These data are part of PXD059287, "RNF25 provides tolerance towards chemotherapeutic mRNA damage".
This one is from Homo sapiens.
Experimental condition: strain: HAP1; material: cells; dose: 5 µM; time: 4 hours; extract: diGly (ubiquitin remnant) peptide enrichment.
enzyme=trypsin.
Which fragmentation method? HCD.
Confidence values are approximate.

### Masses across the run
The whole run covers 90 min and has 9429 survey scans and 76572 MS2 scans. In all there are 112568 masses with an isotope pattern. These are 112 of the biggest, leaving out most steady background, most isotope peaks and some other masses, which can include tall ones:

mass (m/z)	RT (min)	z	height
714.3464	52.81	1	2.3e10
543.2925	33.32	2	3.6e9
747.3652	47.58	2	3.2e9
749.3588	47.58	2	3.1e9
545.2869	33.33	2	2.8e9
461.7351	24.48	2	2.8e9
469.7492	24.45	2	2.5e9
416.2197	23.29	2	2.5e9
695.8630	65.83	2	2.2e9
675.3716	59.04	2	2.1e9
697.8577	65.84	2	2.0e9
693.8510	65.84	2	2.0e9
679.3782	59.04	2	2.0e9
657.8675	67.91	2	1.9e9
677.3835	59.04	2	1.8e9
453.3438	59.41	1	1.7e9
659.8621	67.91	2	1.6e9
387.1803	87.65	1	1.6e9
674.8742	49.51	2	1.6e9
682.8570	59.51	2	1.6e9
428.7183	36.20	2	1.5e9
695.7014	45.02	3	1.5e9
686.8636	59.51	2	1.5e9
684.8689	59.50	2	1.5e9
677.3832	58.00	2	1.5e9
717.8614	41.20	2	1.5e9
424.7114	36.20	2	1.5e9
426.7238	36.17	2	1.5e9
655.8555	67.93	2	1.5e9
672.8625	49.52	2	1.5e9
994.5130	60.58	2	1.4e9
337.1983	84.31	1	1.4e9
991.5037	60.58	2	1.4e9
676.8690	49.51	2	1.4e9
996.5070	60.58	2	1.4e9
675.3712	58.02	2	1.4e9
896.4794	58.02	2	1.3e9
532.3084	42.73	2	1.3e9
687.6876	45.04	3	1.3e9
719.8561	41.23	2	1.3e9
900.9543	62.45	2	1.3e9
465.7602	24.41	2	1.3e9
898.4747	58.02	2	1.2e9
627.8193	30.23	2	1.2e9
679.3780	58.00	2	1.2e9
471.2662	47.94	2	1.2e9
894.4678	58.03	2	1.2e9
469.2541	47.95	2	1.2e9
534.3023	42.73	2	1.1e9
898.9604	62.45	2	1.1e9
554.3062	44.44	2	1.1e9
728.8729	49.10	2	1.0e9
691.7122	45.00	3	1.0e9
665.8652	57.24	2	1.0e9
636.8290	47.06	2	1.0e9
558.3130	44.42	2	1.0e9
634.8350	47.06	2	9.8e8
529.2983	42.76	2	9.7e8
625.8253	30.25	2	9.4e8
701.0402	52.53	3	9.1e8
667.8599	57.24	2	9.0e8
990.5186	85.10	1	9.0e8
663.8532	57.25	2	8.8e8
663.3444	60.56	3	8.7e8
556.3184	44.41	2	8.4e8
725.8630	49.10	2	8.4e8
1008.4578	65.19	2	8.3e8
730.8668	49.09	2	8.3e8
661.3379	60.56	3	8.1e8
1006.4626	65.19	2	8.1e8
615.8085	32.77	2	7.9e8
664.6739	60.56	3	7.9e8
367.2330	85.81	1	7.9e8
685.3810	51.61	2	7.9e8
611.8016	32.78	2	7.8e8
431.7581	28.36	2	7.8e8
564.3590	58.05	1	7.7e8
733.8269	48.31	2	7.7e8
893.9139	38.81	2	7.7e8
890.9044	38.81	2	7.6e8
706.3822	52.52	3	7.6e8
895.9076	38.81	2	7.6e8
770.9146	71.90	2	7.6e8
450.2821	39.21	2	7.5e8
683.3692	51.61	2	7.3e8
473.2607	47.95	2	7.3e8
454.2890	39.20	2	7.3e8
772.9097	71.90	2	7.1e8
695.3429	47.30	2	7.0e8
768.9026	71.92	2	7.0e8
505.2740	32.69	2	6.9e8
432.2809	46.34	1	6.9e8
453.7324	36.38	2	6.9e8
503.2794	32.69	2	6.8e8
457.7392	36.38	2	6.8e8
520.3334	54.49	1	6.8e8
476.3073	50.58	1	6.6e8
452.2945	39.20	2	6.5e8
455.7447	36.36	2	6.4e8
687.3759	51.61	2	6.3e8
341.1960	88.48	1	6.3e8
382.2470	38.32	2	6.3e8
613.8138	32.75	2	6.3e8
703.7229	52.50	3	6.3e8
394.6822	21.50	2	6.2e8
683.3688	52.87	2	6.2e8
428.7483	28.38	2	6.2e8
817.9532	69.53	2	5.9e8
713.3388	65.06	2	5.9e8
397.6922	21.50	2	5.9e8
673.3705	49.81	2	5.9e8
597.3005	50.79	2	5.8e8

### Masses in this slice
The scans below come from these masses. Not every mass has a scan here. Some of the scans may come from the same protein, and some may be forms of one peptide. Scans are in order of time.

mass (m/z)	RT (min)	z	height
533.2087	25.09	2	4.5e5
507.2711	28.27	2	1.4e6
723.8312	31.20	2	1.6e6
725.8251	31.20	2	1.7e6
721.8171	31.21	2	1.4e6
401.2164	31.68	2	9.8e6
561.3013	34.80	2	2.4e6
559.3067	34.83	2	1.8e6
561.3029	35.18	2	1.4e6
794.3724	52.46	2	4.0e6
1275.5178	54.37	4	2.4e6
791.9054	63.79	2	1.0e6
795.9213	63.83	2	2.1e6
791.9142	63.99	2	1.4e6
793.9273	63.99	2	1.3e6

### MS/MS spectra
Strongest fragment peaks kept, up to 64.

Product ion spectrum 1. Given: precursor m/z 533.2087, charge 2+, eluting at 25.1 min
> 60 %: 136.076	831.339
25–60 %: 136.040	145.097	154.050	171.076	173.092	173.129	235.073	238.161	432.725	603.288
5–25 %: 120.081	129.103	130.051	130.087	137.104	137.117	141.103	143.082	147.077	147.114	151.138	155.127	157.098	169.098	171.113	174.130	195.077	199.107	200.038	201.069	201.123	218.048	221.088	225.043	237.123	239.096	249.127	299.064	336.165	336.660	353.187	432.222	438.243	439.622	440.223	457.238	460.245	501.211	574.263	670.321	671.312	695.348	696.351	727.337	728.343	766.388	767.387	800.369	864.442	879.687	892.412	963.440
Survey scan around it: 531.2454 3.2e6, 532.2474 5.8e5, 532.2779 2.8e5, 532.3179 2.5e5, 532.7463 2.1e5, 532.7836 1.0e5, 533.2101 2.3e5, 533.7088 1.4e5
Suggested sequence: SM[+15.9949]C[+125.0477]YSDGR[+6.0201] (strong, 85%); something else (very weak, 15%)
Ion assignments: 136.076 = imm Y | 171.076 = b2-CH4SO | 235.073 = b2 | 238.161 = y2 | 336.165 = y3-NH3 | 353.187 = y3 | 440.223 = y4 | 501.211 = parent-CH4SO²⁺ | 603.288 = y5 | 831.339 = y6

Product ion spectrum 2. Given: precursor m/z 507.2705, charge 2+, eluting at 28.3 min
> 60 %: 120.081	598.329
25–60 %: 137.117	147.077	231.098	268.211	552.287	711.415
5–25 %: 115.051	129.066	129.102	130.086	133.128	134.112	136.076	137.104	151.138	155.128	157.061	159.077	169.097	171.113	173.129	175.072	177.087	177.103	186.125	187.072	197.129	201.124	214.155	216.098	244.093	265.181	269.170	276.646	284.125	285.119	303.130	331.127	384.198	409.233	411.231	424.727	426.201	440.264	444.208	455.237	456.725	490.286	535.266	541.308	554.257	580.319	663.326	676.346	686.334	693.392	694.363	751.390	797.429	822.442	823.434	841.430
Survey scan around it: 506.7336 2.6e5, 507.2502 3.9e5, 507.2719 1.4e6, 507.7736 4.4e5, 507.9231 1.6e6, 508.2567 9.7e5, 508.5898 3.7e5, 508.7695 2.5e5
Suggested sequence: SSQIGTGDLK(+8) (very strong, 99%)
Ion assignments: 137.117 = y1-H2O | 147.077 = a2 | 155.128 = y1 | 157.061 = b2-H2O | 175.072 = b2 | 216.098 = int. GTG | 268.211 = y2 | 285.119 = b3-H2O | 303.130 = b3 | 331.127 = int. GTGD | 411.231 = y8-H2O²⁺ | 440.264 = y4 | 541.308 = y5 | 580.319 = y6-H2O | 598.329 = y6 | 711.415 = y7 | 822.442 = y8-NH3

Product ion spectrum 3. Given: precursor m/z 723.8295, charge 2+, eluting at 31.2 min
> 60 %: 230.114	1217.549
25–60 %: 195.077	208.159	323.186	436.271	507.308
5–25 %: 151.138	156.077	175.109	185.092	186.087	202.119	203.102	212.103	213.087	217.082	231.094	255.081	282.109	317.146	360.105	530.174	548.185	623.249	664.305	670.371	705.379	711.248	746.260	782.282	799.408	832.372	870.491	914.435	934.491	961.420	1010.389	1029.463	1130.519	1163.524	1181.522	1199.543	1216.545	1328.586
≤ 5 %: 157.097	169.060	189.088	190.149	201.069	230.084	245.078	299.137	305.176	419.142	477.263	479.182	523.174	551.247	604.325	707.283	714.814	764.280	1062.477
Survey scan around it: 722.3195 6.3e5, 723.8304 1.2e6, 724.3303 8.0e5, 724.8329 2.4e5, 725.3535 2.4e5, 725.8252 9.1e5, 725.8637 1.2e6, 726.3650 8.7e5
Suggested sequence: TQSTDDEYALDGK(+4) (very strong, 99%)
Ion assignments: 151.138 = y1 | 189.088 = int. ST | 190.149 = y2-H2O | 202.119 = a2 | 208.159 = y2 | 212.103 = b2-H2O | 213.087 = b2-NH3 | 217.082 = int. TD | 230.114 = b2 | 245.078 = int. DE | 299.137 = b3-H2O | 305.176 = y3-H2O | 317.146 = b3 | 323.186 = y3 | 360.105 = int. DDE | 419.142 = int. STDD | 436.271 = y4 | 507.308 = y5 | 664.305 = y12-H2O²⁺ | 670.371 = y6 | 799.408 = y7 | 914.435 = y8 | 1029.463 = y9 | 1130.519 = y10 | 1199.543 = y11-H2O | 1217.549 = y11 | 1328.586 = y12-NH3

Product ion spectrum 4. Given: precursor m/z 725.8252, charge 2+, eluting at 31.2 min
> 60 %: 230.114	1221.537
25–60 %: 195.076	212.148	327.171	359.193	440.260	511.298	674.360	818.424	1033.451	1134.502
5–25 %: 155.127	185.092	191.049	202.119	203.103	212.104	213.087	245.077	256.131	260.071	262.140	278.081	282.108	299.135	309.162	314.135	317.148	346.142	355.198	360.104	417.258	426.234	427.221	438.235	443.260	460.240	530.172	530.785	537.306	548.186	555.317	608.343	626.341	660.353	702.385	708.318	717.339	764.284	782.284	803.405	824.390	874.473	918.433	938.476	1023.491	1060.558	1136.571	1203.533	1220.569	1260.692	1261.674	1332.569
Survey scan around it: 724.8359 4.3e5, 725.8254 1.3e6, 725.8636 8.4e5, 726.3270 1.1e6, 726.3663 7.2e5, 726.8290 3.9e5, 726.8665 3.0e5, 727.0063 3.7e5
Relative to scan 3, the neutral mass is about 3.99 Da heavier. Shared peaks include scan 3's b2 and b3. Shifted by that mass: scan 3's y1 to 155.127, y2 to 212.148, y3 to 327.171, y4 to 440.260, y5 to 511.298.
Suggested sequence: TQSTDDEYALDGK(+8) (very strong, 99%)
Ion assignments: 155.127 = y1 | 202.119 = a2 | 212.104 = b2-H2O | 212.148 = y2 | 213.087 = b2-NH3 | 230.114 = b2 | 245.077 = int. DE | 299.135 = b3-H2O | 309.162 = y3-H2O | 317.148 = b3 | 327.171 = y3 | 360.104 = int. DDE | 440.260 = y4 | 511.298 = y5 | 674.360 = y6 | 803.405 = y7 | 918.433 = y8 | 1033.451 = y9 | 1134.502 = y10 | 1203.533 = y11-H2O | 1221.537 = y11 | 1332.569 = y12-NH3

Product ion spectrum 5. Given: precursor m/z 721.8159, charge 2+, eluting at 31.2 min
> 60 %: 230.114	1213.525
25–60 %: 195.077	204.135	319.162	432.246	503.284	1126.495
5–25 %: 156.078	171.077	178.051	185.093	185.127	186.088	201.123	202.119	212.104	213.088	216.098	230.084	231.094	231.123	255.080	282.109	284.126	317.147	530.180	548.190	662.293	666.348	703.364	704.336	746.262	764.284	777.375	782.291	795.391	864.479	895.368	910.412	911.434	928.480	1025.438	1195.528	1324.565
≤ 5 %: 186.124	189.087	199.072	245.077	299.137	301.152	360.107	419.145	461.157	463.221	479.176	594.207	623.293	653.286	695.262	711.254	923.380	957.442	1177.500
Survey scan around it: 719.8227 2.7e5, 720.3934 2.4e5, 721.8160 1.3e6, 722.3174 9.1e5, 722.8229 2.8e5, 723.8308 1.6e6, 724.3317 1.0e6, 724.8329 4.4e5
Against scan 3, this peptide measures about 4.03 Da lighter. Recurring here: that scan's b2 and b3. Shifted by that mass: that scan's y2 to 204.135, y3 to 319.162, y4 to 432.246, y5 to 503.284, y6 to 666.348.
Suggested sequence: TQSTDDEYALDGK (very strong, 99%)
Ion assignments: 171.077 = int. ST-H2O | 185.127 = int. AL | 186.124 = y2-H2O | 189.087 = int. ST | 202.119 = a2 | 204.135 = y2 | 212.104 = b2-H2O | 213.088 = b2-NH3 | 216.098 = int. QS | 230.114 = b2 | 245.077 = int. DE | 299.137 = b3-H2O | 301.152 = y3-H2O | 317.147 = b3 | 319.162 = y3 | 360.107 = int. DDE | 419.145 = int. STDD | 432.246 = y4 | 463.221 = int. YALD | 479.176 = int. DEYA | 503.284 = y5 | 662.293 = y12-H2O²⁺ | 666.348 = y6 | 777.375 = y7-H2O | 795.391 = y7 | 910.412 = y8 | 1025.438 = y9 | 1126.495 = y10 | 1213.525 = y11 | 1324.565 = y12-NH3

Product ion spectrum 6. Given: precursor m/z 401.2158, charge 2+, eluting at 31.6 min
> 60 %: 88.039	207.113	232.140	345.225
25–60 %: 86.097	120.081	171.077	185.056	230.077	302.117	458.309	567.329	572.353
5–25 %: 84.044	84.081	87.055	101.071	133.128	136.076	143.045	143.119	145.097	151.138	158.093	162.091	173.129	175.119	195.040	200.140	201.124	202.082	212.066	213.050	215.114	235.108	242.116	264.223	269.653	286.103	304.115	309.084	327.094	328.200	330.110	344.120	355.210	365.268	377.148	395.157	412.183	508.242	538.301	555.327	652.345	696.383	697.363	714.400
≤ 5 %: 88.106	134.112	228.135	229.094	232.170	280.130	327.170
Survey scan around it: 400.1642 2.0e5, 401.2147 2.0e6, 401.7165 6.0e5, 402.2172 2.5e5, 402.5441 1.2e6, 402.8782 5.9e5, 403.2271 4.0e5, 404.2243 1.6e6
Suggested sequence: DNNLLGR (strong, 85%); something else (very weak, 15%)
Ion assignments: 86.097 = imm L/I | 87.055 = imm N | 88.039 = a1 | 158.093 = y1-NH3 | 175.119 = y1 | 200.140 = int. NL-CO | 202.082 = a2 | 212.066 = b2-H2O | 213.050 = b2-NH3 | 215.114 = y2-NH3 | 228.135 = int. NL | 229.094 = int. NN | 230.077 = b2 | 232.140 = y2 | 327.094 = b3-NH3 | 328.200 = y3-NH3 | 344.120 = b3 | 345.225 = y3 | 458.309 = y4 | 555.327 = y5-NH3 | 572.353 = y5

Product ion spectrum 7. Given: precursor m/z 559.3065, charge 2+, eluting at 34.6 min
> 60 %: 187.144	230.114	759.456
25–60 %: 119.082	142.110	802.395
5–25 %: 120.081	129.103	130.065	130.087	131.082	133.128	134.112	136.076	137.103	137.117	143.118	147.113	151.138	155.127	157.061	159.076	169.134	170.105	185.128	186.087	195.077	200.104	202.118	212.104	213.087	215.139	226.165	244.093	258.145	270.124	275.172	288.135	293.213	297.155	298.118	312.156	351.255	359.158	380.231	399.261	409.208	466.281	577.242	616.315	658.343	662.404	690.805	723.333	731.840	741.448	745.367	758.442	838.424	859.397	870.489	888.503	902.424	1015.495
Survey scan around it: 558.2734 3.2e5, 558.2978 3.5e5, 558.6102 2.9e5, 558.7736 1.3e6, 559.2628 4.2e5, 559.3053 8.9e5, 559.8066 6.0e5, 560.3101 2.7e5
Suggested sequence: TQEPPVDLSK(+4) (very strong, 99%)
Ion assignments: 133.128 = y1-H2O | 134.112 = y1-NH3 | 151.138 = y1 | 202.118 = a2 | 212.104 = b2-H2O | 213.087 = b2-NH3 | 230.114 = b2 | 312.156 = int. PVD | 351.255 = y3 | 359.158 = b3 | 380.231 = y7²⁺ | 409.208 = int. PPVD | 466.281 = y4 | 662.404 = y6 | 741.448 = y7-H2O | 759.456 = y7 | 870.489 = y8-H2O | 888.503 = y8

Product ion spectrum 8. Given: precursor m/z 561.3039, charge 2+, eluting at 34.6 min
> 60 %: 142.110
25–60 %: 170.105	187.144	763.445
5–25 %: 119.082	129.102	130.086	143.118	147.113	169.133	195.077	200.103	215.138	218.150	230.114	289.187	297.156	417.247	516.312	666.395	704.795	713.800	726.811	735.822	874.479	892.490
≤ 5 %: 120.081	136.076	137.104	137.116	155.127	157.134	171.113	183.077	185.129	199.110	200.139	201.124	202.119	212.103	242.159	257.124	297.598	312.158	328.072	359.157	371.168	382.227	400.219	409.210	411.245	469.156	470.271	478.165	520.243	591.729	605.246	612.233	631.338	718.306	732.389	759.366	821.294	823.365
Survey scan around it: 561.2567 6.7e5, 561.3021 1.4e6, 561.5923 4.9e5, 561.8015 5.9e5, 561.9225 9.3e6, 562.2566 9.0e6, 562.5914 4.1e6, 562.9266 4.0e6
Against scan 7, this peptide measures about 3.99 Da heavier. Recurring here: scan 7's b2 and b3. Moved by the same mass, divided by the ion's charge: scan 7's y1 to 155.127, y4 to 470.271, y6 to 666.395, y7 to 763.445, y7²⁺ to 382.227.
Suggested sequence: TQEPPVDLSK(+8) (very strong, 99%)
Ion assignments: 137.116 = y1-H2O | 155.127 = y1 | 202.119 = a2 | 212.103 = b2-H2O | 230.114 = b2 | 242.159 = y2 | 359.157 = b3 | 382.227 = y7²⁺ | 470.271 = y4 | 666.395 = y6 | 763.445 = y7 | 874.479 = y8-H2O | 892.490 = y8

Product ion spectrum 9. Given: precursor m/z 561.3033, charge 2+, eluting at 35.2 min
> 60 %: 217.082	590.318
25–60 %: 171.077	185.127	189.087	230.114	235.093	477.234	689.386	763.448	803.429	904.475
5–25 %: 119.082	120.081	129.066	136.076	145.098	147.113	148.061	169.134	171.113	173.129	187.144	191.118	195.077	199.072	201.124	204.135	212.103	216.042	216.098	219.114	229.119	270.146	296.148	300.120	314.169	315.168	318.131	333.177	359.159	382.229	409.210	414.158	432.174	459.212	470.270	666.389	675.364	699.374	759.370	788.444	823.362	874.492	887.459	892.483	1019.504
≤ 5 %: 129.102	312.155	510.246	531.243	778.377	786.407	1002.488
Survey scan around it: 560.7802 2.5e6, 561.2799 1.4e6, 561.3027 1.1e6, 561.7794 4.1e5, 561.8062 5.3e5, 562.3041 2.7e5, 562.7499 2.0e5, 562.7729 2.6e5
Suggested sequence: TQEPPVDLSK(+8) (very weak, 30%); something else (moderate, 70%)
Ion assignments: 212.103 = b2-H2O | 230.114 = b2 | 359.159 = b3 | 382.229 = y7²⁺ | 470.270 = y4 | 666.389 = y6 | 763.448 = y7 | 874.492 = y8-H2O | 892.483 = y8

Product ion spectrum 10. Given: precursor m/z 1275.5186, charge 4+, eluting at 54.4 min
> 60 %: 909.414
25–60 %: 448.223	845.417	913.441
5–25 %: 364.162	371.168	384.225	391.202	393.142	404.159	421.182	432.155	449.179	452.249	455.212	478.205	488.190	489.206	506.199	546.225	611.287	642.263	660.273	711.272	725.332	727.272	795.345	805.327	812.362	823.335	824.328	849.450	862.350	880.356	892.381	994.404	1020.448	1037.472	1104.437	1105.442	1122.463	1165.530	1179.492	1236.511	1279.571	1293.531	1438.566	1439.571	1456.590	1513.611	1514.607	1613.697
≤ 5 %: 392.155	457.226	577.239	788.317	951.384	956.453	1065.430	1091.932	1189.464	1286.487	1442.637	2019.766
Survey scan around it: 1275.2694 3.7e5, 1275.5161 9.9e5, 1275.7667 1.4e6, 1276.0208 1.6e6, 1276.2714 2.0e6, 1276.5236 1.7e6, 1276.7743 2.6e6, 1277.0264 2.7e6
Suggested sequence: unknown

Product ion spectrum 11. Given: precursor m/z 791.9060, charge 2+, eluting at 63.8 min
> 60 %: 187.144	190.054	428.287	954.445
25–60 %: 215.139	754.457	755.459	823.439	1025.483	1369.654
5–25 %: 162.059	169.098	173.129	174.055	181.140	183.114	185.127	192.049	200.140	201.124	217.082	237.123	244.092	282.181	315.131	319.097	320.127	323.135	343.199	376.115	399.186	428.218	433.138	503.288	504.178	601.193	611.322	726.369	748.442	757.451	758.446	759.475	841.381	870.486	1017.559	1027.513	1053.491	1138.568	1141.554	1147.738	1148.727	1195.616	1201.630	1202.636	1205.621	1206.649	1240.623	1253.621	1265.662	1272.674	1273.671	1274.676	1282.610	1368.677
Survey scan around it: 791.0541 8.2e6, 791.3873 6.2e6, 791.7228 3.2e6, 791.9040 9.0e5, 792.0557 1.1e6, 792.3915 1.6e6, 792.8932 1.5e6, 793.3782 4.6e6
Suggested sequence: TLQVNC[+125.0477]EEIPALK (strong, 90%)
Ion assignments: 187.144 = a2 | 215.139 = b2 | 282.181 = int. IPA | 343.199 = b3 | 428.287 = y4 | 601.193 = int. NC[+125.0477]EE | 1027.513 = y8 | 1141.554 = y9 | 1240.623 = y10 | 1368.677 = y11

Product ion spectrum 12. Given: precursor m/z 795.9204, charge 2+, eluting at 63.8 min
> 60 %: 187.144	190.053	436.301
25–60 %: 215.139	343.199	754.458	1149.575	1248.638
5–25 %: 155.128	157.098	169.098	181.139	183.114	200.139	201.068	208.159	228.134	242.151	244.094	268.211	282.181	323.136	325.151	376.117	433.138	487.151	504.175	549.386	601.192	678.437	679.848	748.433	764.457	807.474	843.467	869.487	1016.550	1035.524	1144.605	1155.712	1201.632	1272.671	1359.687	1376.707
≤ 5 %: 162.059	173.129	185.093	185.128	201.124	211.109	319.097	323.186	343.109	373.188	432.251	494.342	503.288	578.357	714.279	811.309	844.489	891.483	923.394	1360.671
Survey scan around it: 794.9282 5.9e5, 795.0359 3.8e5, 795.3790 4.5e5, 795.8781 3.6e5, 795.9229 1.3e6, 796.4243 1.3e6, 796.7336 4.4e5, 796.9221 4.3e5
Relative to scan 11, this peptide measures about 8.03 Da heavier. Shared peaks include scan 11's b2 and b3. Shifted by that mass: scan 11's y8 to 1035.524, y9 to 1149.575, y10 to 1248.638, y11 to 1376.707.
Suggested sequence: TLQVNC[+125.0477]EEIPALK[+8.0142] (strong, 90%)
Ion assignments: 155.128 = y1 | 169.098 = int. PA | 185.128 = int. AL | 187.144 = a2 | 200.139 = int. QV-CO | 215.139 = b2 | 228.134 = int. QV | 242.151 = int. LQ | 268.211 = y2 | 282.181 = int. IPA | 343.109 = int. NC[+125.0477] | 343.199 = b3 | 436.301 = y4 | 487.151 = int. C[+125.0477]EE | 549.386 = y5 | 601.192 = int. NC[+125.0477]EE | 678.437 = y6 | 679.848 = y11-H2O²⁺ | 807.474 = y7 | 1035.524 = y8 | 1149.575 = y9 | 1248.638 = y10 | 1359.687 = y11-NH3 | 1376.707 = y11

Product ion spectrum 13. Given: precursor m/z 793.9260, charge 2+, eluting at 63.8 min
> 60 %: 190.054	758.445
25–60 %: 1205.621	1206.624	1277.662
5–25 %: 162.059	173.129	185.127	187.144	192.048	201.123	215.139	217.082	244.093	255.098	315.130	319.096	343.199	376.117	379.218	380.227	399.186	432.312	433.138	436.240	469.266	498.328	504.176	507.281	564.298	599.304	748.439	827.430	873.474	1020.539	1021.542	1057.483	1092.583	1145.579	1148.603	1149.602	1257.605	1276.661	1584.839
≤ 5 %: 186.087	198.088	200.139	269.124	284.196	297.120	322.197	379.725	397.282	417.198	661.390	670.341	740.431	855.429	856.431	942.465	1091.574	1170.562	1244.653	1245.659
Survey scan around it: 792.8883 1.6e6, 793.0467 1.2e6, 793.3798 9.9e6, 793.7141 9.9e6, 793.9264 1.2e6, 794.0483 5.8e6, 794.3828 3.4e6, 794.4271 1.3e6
Suggested sequence: TLQVNC[+125.0477]EEIPALK[+4.0251] (weak, 45%); something else (weak, 55%)
Ion assignments: 187.144 = a2 | 215.139 = b2 | 343.199 = b3 | 432.312 = y4 | 1145.579 = y9 | 1244.653 = y10 | 1245.659 = y10 isotope

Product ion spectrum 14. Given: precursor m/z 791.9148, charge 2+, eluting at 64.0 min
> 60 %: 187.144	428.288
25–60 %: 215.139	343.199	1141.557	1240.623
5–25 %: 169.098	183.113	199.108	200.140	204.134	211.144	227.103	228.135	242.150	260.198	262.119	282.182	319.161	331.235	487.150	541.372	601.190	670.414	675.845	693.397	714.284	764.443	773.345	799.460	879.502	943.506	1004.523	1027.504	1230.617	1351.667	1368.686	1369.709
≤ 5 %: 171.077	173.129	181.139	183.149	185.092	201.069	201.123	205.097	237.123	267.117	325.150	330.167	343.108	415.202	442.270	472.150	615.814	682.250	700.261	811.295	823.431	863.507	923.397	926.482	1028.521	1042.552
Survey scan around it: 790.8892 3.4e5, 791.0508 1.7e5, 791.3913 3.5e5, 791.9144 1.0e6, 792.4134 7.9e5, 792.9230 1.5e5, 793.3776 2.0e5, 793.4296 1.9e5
Same precursor as scan 11 and at about the same time. Shared peaks include that scan's b2, b3, y4, y9, y10 and y11.
Suggested sequence: TLQVNC[+125.0477]EEIPALK (strong, 90%)
Ion assignments: 169.098 = int. PA | 183.149 = int. IP-CO | 187.144 = a2 | 200.140 = int. QV-CO | 211.144 = int. IP | 215.139 = b2 | 228.135 = int. QV | 242.150 = int. LQ | 260.198 = y2 | 282.182 = int. IPA | 331.235 = y3 | 343.108 = int. NC[+125.0477] | 343.199 = b3 | 428.288 = y4 | 442.270 = b4 | 472.150 = int. NC[+125.0477]E | 487.150 = int. C[+125.0477]EE | 541.372 = y5 | 601.190 = int. NC[+125.0477]EE | 670.414 = y6 | 675.845 = y11-H2O²⁺ | 799.460 = y7 | 1141.557 = y9 | 1240.623 = y10 | 1351.667 = y11-NH3 | 1368.686 = y11

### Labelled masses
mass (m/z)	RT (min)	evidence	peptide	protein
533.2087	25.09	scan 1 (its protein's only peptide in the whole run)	SM[+15.9949]C[+125.0477]YSDGR[+6.0201]	CDCA2 (rests on one peptide)
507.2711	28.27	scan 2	SSQIGTGDLK(+8)	KDM3A
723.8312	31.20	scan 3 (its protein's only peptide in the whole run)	TQSTDDEYALDGK(+4)	ARHGAP5 (rests on one peptide)
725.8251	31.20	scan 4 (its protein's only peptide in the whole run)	TQSTDDEYALDGK(+8)	ARHGAP5 (rests on one peptide)
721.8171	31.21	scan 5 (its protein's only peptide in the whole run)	TQSTDDEYALDGK	ARHGAP5 (rests on one peptide)
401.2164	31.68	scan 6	DNNLLGR	HSPA1A (or a close relative)
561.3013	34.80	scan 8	TQEPPVDLSK(+8)	MYL6B
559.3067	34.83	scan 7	TQEPPVDLSK(+4)	MYL6B
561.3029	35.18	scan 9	TQEPPVDLSK(+8) (only a guess)	MYL6B, if the peptide is right
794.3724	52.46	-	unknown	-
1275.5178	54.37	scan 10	unknown	-
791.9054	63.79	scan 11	TLQVNC[+125.0477]EEIPALK	KDM3A
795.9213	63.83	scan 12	TLQVNC[+125.0477]EEIPALK[+8.0142]	KDM3A
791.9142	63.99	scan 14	TLQVNC[+125.0477]EEIPALK	KDM3A
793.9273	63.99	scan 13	TLQVNC[+125.0477]EEIPALK[+4.0251] (only a guess)	KDM3A, if the peptide is right

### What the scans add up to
- Scans 2, 11, 12 and 14: 2 peptides of Lysine-specific demethylase 3A (KDM3A, Q9Y4C1). These scans cover residues 220-232 and 372-381 of its 1321 residues. Scan 13 may belong here too.